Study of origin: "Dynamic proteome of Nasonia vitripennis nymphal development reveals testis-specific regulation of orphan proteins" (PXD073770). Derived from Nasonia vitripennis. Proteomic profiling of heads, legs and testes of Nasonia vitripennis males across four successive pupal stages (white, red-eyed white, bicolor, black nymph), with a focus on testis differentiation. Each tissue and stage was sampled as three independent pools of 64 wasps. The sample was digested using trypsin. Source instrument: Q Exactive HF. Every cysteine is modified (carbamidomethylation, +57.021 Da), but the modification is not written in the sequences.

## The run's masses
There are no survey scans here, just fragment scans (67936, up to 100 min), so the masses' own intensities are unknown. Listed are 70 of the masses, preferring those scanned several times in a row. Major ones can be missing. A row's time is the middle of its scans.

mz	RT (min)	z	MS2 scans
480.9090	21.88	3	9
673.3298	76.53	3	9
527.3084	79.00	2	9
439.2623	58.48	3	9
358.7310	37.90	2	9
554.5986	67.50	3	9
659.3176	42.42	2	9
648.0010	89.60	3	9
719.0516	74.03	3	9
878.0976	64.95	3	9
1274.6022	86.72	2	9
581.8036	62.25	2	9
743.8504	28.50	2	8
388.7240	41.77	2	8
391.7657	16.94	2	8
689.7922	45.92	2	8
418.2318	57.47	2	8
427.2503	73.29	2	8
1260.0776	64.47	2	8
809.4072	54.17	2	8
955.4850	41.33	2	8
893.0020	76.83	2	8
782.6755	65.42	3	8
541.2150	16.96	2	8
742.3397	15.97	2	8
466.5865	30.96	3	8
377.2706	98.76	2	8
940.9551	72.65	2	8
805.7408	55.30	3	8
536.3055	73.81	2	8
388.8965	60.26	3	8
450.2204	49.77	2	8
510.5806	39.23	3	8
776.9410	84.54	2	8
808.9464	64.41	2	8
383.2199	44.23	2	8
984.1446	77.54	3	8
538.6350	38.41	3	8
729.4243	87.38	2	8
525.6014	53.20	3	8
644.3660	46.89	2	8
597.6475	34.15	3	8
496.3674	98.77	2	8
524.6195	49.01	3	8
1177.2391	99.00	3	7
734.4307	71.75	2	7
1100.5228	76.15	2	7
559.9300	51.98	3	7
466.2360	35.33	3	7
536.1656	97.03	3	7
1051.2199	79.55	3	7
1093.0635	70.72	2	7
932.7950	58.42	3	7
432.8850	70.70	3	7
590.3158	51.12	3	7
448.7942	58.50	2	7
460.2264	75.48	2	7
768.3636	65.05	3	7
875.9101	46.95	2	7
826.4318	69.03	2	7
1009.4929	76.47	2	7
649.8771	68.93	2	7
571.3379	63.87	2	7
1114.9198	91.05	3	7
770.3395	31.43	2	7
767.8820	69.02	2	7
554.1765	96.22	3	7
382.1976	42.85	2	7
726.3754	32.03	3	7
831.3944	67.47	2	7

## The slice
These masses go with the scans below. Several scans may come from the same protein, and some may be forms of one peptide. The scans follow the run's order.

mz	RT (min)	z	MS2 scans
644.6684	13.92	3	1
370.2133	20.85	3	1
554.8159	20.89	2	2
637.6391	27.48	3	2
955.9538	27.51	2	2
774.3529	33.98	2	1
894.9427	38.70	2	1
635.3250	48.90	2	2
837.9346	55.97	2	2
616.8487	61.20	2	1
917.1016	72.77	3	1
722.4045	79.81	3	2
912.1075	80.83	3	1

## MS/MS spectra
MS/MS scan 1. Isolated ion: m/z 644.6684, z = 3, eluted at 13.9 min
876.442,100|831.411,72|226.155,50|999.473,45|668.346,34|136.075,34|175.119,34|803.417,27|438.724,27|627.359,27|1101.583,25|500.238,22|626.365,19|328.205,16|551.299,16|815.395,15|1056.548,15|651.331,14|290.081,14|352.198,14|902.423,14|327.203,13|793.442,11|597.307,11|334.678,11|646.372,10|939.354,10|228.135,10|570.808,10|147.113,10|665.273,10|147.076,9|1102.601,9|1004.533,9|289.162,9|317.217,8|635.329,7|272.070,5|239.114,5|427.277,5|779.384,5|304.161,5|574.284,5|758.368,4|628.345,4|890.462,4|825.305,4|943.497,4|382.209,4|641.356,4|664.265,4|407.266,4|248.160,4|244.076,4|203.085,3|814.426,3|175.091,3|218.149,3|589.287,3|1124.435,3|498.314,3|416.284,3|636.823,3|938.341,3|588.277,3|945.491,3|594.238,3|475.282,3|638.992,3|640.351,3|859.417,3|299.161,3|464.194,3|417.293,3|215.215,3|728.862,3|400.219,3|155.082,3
Identified fragments: 175.119 y1 | 289.162 y2 | 651.331 y5 | 779.384 y7 | 876.442 y8 | 438.724 y8(2+) | 1004.533 y9 | 1101.583 y10 | 551.299 y10(2+) | 597.307 b6 | 299.161 b6(2+) | 668.346 b7 | 334.678 b7(2+) | 831.411 b8 | 1056.548 b10 | 859.417 y8-NH3 | 640.351 a7 | 803.417 a8 | 638.992 parent-NH3(3+) | 155.082 int PG | 226.155 int PK | 588.277 int PAANAY | 136.075 Imm-Y
Best candidate: RSPAANAYPKPGAPQHNR (prob. 99%)

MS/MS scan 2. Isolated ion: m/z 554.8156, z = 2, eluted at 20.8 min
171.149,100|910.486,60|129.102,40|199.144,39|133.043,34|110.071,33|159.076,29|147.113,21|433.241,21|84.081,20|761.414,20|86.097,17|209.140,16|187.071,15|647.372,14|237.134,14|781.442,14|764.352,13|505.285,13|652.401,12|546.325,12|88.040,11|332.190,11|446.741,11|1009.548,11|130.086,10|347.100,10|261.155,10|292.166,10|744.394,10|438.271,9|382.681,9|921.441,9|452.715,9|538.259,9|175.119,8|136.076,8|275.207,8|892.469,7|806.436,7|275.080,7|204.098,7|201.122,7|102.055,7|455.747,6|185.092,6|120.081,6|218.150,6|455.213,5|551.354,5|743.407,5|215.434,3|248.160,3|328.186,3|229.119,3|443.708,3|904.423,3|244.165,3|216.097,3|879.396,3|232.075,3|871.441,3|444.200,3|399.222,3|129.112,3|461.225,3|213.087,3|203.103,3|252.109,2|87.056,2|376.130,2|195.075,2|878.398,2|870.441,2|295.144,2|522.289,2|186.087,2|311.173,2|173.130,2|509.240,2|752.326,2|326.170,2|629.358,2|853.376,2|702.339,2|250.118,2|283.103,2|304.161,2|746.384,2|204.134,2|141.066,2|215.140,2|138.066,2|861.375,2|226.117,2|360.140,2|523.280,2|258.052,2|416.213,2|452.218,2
Identified fragments: 147.113 y1 | 275.207 y2 | 438.271 y3 | 551.354 y4 | 652.401 y5 | 781.442 y6 | 910.486 y7 | 455.747 y7(2+) | 1009.548 y8 | 505.285 y8(2+) | 199.144 b2 | 328.186 b3 | 129.102 y1-H2O | 130.086 y1-NH3 | 892.469 y7-H2O | 446.741 y7-H2O(2+) | 171.149 a2 | 360.140 int EET | 84.081 Imm-K-NH3 | 86.097 Imm-L/I | 102.055 Imm-E | 136.076 Imm-Y
Best candidate: VVEETIYKK (prob. 99%)

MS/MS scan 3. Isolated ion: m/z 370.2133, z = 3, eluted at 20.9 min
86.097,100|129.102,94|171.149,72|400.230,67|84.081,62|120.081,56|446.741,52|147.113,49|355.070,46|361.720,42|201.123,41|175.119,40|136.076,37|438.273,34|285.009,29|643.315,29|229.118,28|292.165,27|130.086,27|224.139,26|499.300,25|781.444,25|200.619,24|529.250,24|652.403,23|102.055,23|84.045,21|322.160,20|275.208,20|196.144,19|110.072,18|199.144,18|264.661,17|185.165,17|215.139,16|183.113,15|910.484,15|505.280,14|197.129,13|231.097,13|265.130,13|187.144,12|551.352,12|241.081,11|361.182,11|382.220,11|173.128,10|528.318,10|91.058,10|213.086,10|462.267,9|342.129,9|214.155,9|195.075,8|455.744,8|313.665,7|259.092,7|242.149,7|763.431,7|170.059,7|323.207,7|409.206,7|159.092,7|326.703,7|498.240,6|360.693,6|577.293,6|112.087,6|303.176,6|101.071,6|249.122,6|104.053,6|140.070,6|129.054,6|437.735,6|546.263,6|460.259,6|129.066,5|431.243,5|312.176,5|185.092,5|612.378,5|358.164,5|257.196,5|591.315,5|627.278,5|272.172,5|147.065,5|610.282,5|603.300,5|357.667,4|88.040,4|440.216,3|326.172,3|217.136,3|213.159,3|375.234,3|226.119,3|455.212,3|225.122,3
The same neutral mass as scan 2, in a different charge state and at about the same time. Recurring here: that scan's y2, y3, y4, y5, y6, y7, y7(2+) and y8(2+).
Identified fragments: 147.113 y1 | 275.208 y2 | 438.273 y3 | 551.352 y4 | 652.403 y5 | 326.703 y5(2+) | 781.444 y6 | 910.484 y7 | 455.744 y7(2+) | 505.280 y8(2+) | 199.144 b2 | 129.102 y1-H2O | 130.086 y1-NH3 | 257.196 y2-H2O | 763.431 y6-H2O | 382.220 y6-H2O(2+) | 446.741 y7-H2O(2+) | 171.149 a2 | 84.045 Imm-E-H2O | 84.081 Imm-K-NH3 | 86.097 Imm-L/I | 102.055 Imm-E | 136.076 Imm-Y
Best candidate: VVEETIYKK (prob. 99%)

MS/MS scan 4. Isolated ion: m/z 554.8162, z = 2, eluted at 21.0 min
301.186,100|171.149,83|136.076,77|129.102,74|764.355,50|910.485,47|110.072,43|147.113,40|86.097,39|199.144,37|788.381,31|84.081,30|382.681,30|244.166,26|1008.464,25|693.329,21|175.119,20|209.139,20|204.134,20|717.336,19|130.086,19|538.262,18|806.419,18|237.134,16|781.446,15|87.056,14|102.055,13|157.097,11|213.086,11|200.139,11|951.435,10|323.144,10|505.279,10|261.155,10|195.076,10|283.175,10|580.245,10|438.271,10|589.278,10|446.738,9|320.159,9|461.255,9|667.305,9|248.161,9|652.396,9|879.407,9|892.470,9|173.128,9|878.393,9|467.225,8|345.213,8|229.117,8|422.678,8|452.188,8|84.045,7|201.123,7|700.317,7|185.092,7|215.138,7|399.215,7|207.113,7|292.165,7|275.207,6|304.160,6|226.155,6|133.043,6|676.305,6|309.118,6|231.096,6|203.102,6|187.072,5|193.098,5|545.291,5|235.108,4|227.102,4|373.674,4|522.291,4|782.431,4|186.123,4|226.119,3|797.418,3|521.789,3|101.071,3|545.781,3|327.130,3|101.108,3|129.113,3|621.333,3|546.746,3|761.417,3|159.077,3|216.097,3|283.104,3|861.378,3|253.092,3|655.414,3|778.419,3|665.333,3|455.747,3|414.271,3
Same neutral mass as scan 3, in a different charge state and at about the same time. Shared peaks include that scan's y1, y2, y3, y5, y6, y7, y7(2+) and y8(2+).
Identified fragments: 147.113 y1 | 275.207 y2 | 438.271 y3 | 652.396 y5 | 781.446 y6 | 910.485 y7 | 455.747 y7(2+) | 505.279 y8(2+) | 199.144 b2 | 129.102 y1-H2O | 130.086 y1-NH3 | 892.470 y7-H2O | 446.738 y7-H2O(2+) | 171.149 a2 | 84.045 Imm-E-H2O | 84.081 Imm-K-NH3 | 86.097 Imm-L/I | 101.108 Imm-K | 102.055 Imm-E | 136.076 Imm-Y
Best candidate: VVEETIYKK (prob. 99%)
Apparently also in the isolation window: ANHEGALIPGK, charge 2, m/z 553.80; its peaks: 204.134 y2 | 301.186 y3 | 323.144 b3 | 414.271 y4 | 452.188 b4 | 580.245 b6 | 655.414 y7 | 693.329 b7 | 806.419 b8

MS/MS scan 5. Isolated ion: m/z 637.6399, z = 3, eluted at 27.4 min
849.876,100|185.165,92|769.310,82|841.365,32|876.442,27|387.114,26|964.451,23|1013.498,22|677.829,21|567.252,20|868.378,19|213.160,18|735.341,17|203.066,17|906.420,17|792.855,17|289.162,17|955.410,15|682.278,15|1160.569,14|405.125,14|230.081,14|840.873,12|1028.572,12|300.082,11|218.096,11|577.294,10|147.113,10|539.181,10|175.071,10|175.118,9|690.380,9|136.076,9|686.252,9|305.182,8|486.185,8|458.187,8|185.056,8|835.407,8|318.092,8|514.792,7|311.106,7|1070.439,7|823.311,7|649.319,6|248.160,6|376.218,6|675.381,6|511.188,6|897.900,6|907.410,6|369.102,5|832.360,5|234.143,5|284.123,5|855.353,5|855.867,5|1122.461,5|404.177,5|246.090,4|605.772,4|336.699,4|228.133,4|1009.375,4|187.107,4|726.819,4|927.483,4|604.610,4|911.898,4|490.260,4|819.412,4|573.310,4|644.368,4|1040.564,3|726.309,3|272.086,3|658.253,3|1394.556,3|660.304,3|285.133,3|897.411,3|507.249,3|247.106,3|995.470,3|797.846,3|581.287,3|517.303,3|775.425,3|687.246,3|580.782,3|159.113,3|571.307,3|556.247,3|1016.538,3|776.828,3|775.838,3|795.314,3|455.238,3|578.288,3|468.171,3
Identified fragments: 147.113 y1 | 248.160 y2 | 305.182 y3 | 376.218 y4 | 490.260 y5 | 577.294 y6 | 690.380 y7 | 819.412 y8 | 876.442 y9 | 1013.498 y10 | 507.249 y10(2+) | 1160.569 y11 | 580.782 y11(2+) | 649.319 y12(2+) | 677.829 y13(2+) | 735.341 y14(2+) | 792.855 y15(2+) | 849.876 y16(2+) | 906.420 y17(2+) | 604.610 y17(3+) | 213.160 b2 | 840.873 y16-H2O(2+) | 841.365 y16-NH3(2+) | 897.411 y17-H2O(2+) | 897.900 y17-NH3(2+) | 185.165 a2 | 228.133 int IN | 285.133 int HF | 458.187 int INDD | 581.287 y11(2+) isotope
Best candidate: VINDDGHFHGELSNAGTK (prob. 99%)
Apparently also in the isolation window: DSDSVSDYDGGR, charge 2, m/z 636.75; its peaks: 175.118 y1 | 203.066 b2 | 289.162 y3 | 318.092 b3 | 405.125 b4 | 567.252 y5 | 682.278 y6 | 769.310 y7 | 868.378 y8 | 955.410 y9 | 1070.439 y10

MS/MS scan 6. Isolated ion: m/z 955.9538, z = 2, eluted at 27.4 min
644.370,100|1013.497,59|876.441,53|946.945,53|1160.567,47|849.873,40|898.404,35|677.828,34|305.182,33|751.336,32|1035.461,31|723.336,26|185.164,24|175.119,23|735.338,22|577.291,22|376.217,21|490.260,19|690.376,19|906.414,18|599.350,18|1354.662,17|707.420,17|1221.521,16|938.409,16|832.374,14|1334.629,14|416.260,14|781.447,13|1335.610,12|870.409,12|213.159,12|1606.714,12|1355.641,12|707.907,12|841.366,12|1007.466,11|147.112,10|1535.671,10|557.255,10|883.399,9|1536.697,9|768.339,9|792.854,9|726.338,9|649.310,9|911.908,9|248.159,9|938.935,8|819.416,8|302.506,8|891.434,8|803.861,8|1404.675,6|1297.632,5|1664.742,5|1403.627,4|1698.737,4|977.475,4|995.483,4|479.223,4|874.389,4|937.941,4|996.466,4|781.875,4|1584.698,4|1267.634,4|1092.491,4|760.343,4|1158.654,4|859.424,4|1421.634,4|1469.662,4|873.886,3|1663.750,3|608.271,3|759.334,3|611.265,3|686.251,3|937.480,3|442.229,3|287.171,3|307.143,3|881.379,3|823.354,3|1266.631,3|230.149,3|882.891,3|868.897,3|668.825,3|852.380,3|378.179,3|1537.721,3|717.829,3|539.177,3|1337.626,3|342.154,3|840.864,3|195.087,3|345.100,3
Same neutral mass as scan 5, at another charge and at about the same time. The peaks in common include that scan's y10, y11, y12(2+), y13(2+), y14(2+), y15(2+), y16(2+) and y17(2+).
Identified fragments: 147.112 y1 | 248.159 y2 | 305.182 y3 | 376.217 y4 | 490.260 y5 | 577.291 y6 | 690.376 y7 | 819.416 y8 | 876.441 y9 | 1013.497 y10 | 1160.567 y11 | 1297.632 y12 | 649.310 y12(2+) | 1354.662 y13 | 677.828 y13(2+) | 1469.662 y14 | 735.338 y14(2+) | 1584.698 y15 | 792.854 y15(2+) | 1698.737 y16 | 849.873 y16(2+) | 906.414 y17(2+) | 213.159 b2 | 442.229 b4 | 557.255 b5 | 751.336 b7 | 898.404 b8 | 1035.461 b9 | 1092.491 b10 | 1221.521 b11 | 611.265 b11(2+) | 1421.634 b13 | 1535.671 b14 | 768.339 b14(2+) | 1606.714 b15 | 803.861 b15(2+) | 1663.750 b16 | 832.374 b16(2+) | 882.891 b17(2+) | 230.149 y2-H2O | 287.171 y3-H2O | 995.483 y10-H2O | 996.466 y10-NH3 | 1337.626 y13-NH3 | 668.825 y13-H2O(2+) | 726.338 y14-H2O(2+) | 840.864 y16-H2O(2+) | 841.366 y16-NH3(2+) | 881.379 b8-NH3 | 1403.627 b13-H2O | 759.334 b14-H2O(2+) | 873.886 b17-H2O(2+) | 874.389 b17-NH3(2+) | 185.164 a2 | 723.336 a7 | 870.409 a8 | 1007.466 a9 | 946.945 parent-H2O(2+) | 195.087 int GH | 342.154 int GHF | 345.100 int NDD | 1664.742 b16 isotope
Best candidate: VINDDGHFHGELSNAGTK (prob. 99%)

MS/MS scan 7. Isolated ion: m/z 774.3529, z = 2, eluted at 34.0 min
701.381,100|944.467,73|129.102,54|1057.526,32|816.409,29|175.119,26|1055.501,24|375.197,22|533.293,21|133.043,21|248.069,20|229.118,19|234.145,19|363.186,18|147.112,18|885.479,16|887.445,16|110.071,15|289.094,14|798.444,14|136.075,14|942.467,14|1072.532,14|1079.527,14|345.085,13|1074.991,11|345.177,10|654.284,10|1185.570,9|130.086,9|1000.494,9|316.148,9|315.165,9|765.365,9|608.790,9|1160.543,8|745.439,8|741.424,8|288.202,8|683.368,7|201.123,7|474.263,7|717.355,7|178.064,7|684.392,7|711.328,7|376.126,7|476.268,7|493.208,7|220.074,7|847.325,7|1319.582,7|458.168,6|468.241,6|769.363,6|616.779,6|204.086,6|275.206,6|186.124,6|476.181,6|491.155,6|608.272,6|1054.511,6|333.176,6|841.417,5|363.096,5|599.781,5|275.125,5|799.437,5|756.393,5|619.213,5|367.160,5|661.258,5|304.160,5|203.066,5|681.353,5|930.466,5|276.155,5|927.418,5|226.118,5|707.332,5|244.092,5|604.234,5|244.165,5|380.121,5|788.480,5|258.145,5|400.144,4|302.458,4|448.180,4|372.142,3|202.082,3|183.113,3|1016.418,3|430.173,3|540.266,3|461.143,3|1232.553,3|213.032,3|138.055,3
Identified fragments: 147.112 y1 | 234.145 y2 | 363.186 y3 | 476.268 y4 | 533.293 y5 | 701.381 y7 | 816.409 y8 | 887.445 y9 | 944.467 y10 | 1072.532 y11 | 1232.553 y12 | 616.779 y12(2+) | 1319.582 y13 | 229.118 b2 | 316.148 b3 | 476.181 b4 | 604.234 b5 | 661.258 b6 | 847.325 b8 | 129.102 y1-H2O | 130.086 y1-NH3 | 345.177 y3-H2O | 683.368 y7-H2O | 1054.511 y11-H2O | 1055.501 y11-NH3 | 608.272 y12-NH3(2+) | 458.168 b4-H2O | 201.123 a2 | 203.066 int DS | 220.074 int SC-CO | 226.118 int PAG | 244.092 int GAD | 248.069 int SC | 289.094 int CQ | 345.085 int DSC-H2O | 363.096 int DSC | 376.126 int SCQ | 468.241 int PAGLE | 491.155 int DSCQ | 133.043 Imm-C(cam)
Best candidate: LDSCQGADPAGLESK (prob. 99%)

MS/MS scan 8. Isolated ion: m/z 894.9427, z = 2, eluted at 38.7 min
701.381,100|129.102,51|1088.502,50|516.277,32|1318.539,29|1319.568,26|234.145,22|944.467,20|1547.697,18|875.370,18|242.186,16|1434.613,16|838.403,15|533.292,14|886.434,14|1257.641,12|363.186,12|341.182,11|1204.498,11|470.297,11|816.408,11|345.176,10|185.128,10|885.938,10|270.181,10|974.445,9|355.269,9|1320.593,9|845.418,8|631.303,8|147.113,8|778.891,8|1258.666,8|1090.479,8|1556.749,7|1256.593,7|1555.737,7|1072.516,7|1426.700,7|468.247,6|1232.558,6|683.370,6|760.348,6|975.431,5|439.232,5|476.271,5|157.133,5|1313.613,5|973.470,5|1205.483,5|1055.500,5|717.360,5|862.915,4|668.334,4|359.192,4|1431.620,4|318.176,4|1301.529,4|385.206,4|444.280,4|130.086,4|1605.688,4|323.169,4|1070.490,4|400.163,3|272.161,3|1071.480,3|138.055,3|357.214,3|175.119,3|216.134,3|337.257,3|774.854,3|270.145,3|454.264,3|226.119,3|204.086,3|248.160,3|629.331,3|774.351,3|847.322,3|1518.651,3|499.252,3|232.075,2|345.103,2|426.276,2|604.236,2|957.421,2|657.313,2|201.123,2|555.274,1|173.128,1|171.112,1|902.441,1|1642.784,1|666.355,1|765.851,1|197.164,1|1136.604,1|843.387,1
Compared with scan 7, the neutral mass is about 241.18 Da heavier. Recurring here: that scan's y3, y4, y5, y7, y8, y10, y11 and y12. Moved by the same mass: that scan's b2 to 470.297 (b4 here), b4 to 717.360 (b6 here), b5 to 845.418 (b7 here), b6 to 902.441 (b8 here), b8 to 1088.502 (b10 here).
Identified fragments: 147.113 y1 | 234.145 y2 | 363.186 y3 | 476.271 y4 | 533.292 y5 | 701.381 y7 | 816.408 y8 | 944.467 y10 | 1072.516 y11 | 1232.558 y12 | 1434.613 y14 | 1547.697 y15 | 774.351 y15(2+) | 838.403 y16(2+) | 242.186 b2 | 355.269 b3 | 470.297 b4 | 717.360 b6 | 845.418 b7 | 902.441 b8 | 973.470 b9 | 1088.502 b10 | 1256.593 b12 | 1313.613 b13 | 657.313 b13(2+) | 1426.700 b14 | 1555.737 b15 | 1642.784 b16 | 129.102 y1-H2O | 130.086 y1-NH3 | 216.134 y2-H2O | 345.176 y3-H2O | 683.370 y7-H2O | 1055.500 y11-NH3 | 337.257 b3-H2O | 1070.490 b10-H2O | 1071.480 b10-NH3 | 885.938 parent-H2O(2+) | 886.434 parent-NH3(2+) | 171.112 int GL | 226.119 int PAG | 357.214 int KLD | 468.247 int PAGLE | 555.274 int PAGLES | 774.854 y15(2+) isotope | 1556.749 b15 isotope
Best candidate: IKLDSCQGADPAGLESK (prob. 99%)
Apparently also in the isolation window: LASSINDDVDEDPTGNK, charge 2, m/z 895.40; its peaks: 185.128 b2 | 272.161 b3 | 318.176 y3 | 359.192 b4 | 516.277 y5 | 631.303 y6 | 760.348 y7 | 875.370 y8 | 974.445 y9 | 1204.498 y11 | 1318.539 y12 | 1431.620 y13 | 1518.651 y14 | 1605.688 y15

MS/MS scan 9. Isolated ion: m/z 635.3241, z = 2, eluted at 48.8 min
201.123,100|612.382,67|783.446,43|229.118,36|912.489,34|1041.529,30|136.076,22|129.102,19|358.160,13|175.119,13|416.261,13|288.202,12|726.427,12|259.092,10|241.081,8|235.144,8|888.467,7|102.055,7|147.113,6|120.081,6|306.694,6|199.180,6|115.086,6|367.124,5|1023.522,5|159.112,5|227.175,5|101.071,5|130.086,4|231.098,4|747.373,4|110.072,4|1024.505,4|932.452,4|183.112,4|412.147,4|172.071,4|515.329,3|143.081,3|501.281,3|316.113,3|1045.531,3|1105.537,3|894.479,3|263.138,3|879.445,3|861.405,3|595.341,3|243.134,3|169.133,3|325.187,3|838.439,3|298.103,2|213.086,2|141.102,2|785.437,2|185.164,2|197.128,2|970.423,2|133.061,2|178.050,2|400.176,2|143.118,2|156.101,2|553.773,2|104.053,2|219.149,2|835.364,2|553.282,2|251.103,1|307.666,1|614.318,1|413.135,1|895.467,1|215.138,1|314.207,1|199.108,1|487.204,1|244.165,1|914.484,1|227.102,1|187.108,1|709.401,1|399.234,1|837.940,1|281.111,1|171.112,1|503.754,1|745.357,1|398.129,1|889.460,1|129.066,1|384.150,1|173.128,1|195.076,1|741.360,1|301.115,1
Identified fragments: 175.119 y1 | 288.202 y2 | 416.261 y3 | 515.329 y4 | 612.382 y5 | 306.694 y5(2+) | 726.427 y6 | 783.446 y7 | 912.489 y8 | 1041.529 y9 | 229.118 b2 | 358.160 b3 | 487.204 b4 | 399.234 y3-NH3 | 709.401 y6-NH3 | 894.479 y8-H2O | 895.467 y8-NH3 | 1023.522 y9-H2O | 1024.505 y9-NH3 | 201.123 a2 | 169.133 int PV-CO | 172.071 int GN | 197.128 int PV | 215.138 int IE-CO | 231.098 int EE-CO | 241.081 int EE-H2O | 243.134 int IE | 259.092 int EE | 298.103 int EEG-H2O | 301.115 int EGN | 316.113 int EEG | 325.187 int PVQ | 101.071 Imm-Q | 102.055 Imm-E
Best candidate: DIEEGNPVQLR (prob. 99%)

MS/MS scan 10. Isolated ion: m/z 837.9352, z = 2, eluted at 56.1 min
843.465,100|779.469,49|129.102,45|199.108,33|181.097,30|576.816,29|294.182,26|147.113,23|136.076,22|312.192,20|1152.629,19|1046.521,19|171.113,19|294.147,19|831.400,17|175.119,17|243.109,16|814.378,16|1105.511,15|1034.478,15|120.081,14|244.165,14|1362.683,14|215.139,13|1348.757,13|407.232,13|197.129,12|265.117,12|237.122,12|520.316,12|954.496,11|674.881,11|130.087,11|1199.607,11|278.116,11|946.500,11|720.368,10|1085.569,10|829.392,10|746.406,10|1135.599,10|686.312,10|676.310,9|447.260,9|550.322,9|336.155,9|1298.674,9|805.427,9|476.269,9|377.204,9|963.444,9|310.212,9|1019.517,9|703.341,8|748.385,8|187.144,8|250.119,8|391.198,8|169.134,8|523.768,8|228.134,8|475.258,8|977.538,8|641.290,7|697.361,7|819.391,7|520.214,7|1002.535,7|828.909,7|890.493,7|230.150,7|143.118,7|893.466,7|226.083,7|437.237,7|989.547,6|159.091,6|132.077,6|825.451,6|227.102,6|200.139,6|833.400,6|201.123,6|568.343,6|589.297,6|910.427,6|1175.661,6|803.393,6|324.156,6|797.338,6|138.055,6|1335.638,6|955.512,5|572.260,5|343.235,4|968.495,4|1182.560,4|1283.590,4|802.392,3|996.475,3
Identified fragments: nothing assigned
Best candidate: unidentified

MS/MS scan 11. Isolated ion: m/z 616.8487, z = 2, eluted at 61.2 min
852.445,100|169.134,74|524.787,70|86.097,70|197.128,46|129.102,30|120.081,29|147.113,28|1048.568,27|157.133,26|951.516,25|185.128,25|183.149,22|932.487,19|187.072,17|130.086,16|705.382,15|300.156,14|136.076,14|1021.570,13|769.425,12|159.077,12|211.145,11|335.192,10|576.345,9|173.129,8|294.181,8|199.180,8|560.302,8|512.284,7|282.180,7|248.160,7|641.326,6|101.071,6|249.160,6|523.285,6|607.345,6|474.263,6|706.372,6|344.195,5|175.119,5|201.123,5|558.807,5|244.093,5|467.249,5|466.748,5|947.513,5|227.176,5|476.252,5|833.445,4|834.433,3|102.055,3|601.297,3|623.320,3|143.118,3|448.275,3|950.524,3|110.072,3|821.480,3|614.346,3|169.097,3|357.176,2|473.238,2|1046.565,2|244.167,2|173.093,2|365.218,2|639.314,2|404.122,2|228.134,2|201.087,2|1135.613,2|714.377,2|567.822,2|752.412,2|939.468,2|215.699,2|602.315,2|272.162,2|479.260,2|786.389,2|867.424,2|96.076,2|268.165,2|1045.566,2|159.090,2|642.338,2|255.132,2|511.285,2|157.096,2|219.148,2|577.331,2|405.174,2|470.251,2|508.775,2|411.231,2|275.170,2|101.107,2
Identified fragments: 147.113 y1 | 248.160 y2 | 335.192 y3 | 448.275 y4 | 705.382 y6 | 852.445 y7 | 951.516 y8 | 1048.568 y9 | 524.787 y9(2+) | 560.302 y10(2+) | 185.128 b2 | 282.180 b3 | 129.102 y1-H2O | 130.086 y1-NH3 | 834.433 y7-H2O | 157.133 a2 | 169.097 int AP | 169.134 int PV-CO | 173.129 int LS-CO | 197.128 int PV | 201.123 int LS | 268.165 int APV | 344.195 int PVF | 405.174 int FEQ | 473.238 int PVFE | 601.297 int PVFEQ | 714.377 int PVFEQL | 86.097 Imm-L/I | 101.071 Imm-Q | 101.107 Imm-K | 102.055 Imm-E | 120.081 Imm-F
Best candidate: IAPVFEQLSTK (prob. 99%)
Apparently also in the isolation window: DALYKEFAFK, charge 2, m/z 616.32; its peaks: 187.072 b2 | 294.181 y2 | 300.156 b3 | 365.218 y3 | 512.284 y4 | 641.326 y5 | 769.425 y6 | 867.424 b7 | 932.487 y7 | 1045.566 y8

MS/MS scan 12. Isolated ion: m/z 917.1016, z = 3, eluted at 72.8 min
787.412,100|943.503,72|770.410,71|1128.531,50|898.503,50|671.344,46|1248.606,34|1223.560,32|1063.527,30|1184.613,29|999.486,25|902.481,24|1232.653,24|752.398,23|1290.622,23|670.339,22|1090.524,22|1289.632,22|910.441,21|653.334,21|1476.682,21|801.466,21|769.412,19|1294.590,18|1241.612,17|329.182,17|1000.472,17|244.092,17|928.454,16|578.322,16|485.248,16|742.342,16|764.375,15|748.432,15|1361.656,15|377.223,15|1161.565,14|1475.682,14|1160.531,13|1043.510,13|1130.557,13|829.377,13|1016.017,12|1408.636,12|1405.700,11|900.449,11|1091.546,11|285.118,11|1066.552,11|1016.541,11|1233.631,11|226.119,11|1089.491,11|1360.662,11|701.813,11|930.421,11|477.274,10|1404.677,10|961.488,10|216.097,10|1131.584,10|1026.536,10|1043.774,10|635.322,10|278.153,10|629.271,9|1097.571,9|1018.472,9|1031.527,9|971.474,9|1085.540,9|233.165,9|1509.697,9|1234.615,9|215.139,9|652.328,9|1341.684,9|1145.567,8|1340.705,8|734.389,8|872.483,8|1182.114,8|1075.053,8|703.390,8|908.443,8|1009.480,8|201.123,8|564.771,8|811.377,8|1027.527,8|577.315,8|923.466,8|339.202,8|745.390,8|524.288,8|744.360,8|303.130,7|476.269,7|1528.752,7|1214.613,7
Identified fragments: 485.248 y3 | 745.390 y5 | 943.503 y7 | 1090.524 y8 | 1161.565 y9 | 1248.606 y10 | 1404.677 y12 | 1089.491 b10 | 1160.531 b11 | 701.813 b14(2+) | 1026.536 y8-CH4SO | 1097.571 y9-CH4SO | 908.443 y17-NH3(2+) | 742.342 b15-H2O(2+)
Best candidate: VDVDKCAETAAGQGVSAM(+15.99)PTFIFYR (prob. 90%)

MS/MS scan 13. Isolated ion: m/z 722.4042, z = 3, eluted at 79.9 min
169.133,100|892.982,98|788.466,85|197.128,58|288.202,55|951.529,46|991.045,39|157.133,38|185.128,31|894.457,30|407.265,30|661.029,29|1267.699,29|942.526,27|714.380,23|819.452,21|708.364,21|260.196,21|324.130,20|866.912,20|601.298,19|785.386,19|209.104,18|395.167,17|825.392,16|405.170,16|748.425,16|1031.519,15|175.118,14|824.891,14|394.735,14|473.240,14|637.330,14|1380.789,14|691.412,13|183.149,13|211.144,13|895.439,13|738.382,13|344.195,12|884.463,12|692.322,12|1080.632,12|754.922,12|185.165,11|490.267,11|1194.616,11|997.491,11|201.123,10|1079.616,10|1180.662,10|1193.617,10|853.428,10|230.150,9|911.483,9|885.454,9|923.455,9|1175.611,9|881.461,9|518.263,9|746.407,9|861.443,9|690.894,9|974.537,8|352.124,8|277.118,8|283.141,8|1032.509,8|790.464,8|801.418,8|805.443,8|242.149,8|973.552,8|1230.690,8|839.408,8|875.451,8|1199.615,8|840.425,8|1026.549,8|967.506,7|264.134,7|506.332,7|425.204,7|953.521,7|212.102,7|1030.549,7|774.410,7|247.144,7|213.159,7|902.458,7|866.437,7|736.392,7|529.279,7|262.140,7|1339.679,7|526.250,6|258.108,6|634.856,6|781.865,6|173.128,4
Compared with scan 11, this peptide measures about 932.51 Da heavier. Shared peaks include that scan's b2. Moved by the same mass, divided by the ion's charge: scan 11's y1 to 1079.616 (y9 here), y2 to 1180.662 (y10 here), y3 to 1267.699 (y11 here), y4 to 1380.789 (y12 here), y9(2+) to 991.045 (y17(2+) here).
Identified fragments: 260.196 y2 | 407.265 y3 | 506.332 y4 | 691.412 y6 | 788.466 y7 | 394.735 y7(2+) | 951.529 y8 | 1079.616 y9 | 1180.662 y10 | 1267.699 y11 | 1380.789 y12 | 690.894 y12(2+) | 754.922 y13(2+) | 819.452 y14(2+) | 892.982 y15(2+) | 942.526 y16(2+) | 991.045 y17(2+) | 661.029 y17(3+) | 1026.549 y18(2+) | 185.128 b2 | 953.521 b17(2+) | 746.407 y13-NH3(2+) | 884.463 y15-NH3(2+) | 157.133 a2 | 283.141 int PNA | 344.195 int PVF | 473.240 int PVFE | 490.267 int TKYP | 518.263 int FEQL | 529.279 int PNAVF | 601.298 int PVFEQ | 714.380 int PVFEQL
Best candidate: IAPVFEQLSTKYPNAVFLK (prob. 99%)

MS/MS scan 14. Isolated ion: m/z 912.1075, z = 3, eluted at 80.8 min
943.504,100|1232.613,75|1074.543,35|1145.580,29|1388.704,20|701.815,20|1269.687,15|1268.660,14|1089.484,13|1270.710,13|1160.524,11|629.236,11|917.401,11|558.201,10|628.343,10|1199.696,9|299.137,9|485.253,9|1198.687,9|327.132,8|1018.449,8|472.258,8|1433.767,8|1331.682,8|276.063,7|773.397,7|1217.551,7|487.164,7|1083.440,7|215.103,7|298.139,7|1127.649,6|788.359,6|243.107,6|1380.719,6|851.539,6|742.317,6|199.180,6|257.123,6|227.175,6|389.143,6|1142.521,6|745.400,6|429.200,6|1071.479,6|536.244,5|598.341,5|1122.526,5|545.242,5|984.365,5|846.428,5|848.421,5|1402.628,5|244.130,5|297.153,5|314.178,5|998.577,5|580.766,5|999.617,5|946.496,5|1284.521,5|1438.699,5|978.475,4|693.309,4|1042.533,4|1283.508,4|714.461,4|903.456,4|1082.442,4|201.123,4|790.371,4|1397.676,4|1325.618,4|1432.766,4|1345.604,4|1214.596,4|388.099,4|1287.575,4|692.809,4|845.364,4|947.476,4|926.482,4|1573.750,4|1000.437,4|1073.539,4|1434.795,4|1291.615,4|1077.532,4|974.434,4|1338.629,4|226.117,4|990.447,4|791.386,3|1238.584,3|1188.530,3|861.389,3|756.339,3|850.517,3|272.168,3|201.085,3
Identified fragments: 485.253 y3 | 745.400 y5 | 943.504 y7 | 472.258 y7(2+) | 1074.543 y8 | 1145.580 y9 | 1232.613 y10 | 1331.682 y11 | 1388.704 y12 | 215.103 b2 | 429.200 b4 | 788.359 b7 | 917.401 b8 | 1018.449 b9 | 1089.484 b10 | 545.242 b10(2+) | 1160.524 b11 | 580.766 b11(2+) | 1217.551 b12 | 1345.604 b13 | 1402.628 b14 | 701.815 b14(2+) | 926.482 y7-NH3 | 1214.596 y10-H2O | 1000.437 b9-H2O | 1071.479 b10-H2O | 536.244 b10-H2O(2+) | 1142.521 b11-H2O | 692.809 b14-H2O(2+) | 693.309 b14-NH3(2+) | 201.085 int AE | 243.107 int GQG | 244.130 int DK | 257.123 int AGQ
Best candidate: VDVDKCAETAAGQGVSAMPTFIFYR selected as M+1 (prob. 99%)

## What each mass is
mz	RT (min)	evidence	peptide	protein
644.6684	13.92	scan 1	RSPAANAYPKPGAPQHNR	Syndecan (A0A7M7G739)
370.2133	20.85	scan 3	VVEETIYKK	Syndecan (A0A7M7G739)
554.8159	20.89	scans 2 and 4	VVEETIYKK	Syndecan (A0A7M7G739)
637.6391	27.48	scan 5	VINDDGHFHGELSNAGTK	Thioredoxin-like protein 1 (A0A7M7LK12)
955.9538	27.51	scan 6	VINDDGHFHGELSNAGTK	Thioredoxin-like protein 1 (A0A7M7LK12)
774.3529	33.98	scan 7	LDSCQGADPAGLESK	Thioredoxin-like protein 1 (A0A7M7LK12)
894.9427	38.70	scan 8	IKLDSCQGADPAGLESK	Thioredoxin-like protein 1 (A0A7M7LK12)
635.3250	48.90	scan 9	DIEEGNPVQLR	Thioredoxin-like protein 1 (A0A7M7LK12)
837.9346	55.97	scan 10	unknown	-
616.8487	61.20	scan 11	IAPVFEQLSTK	Thioredoxin-like protein 1 (A0A7M7LK12)
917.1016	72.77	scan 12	VDVDKCAETAAGQGVSAM(+15.99)PTFIFYR	Thioredoxin-like protein 1 (A0A7M7LK12)
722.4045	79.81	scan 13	IAPVFEQLSTKYPNAVFLK	Thioredoxin-like protein 1 (A0A7M7LK12)
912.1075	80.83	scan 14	VDVDKCAETAAGQGVSAMPTFIFYR selected as M+1	Thioredoxin-like protein 1 (A0A7M7LK12)

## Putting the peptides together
- Scans 1, 2, 3 and 4: 2 peptides of Syndecan (100122149, A0A7M7G739). These scans cover residues 108-116 and 211-228 of its 232 residues.
- Scans 5, 6, 7, 8, 9, 11, 12, 13 and 14: 7 peptides of Thioredoxin-like protein 1 (100114636, A0A7M7LK12). These scans cover residues 6-23, 40-83, 86-102 and 222-232 of its 287 residues.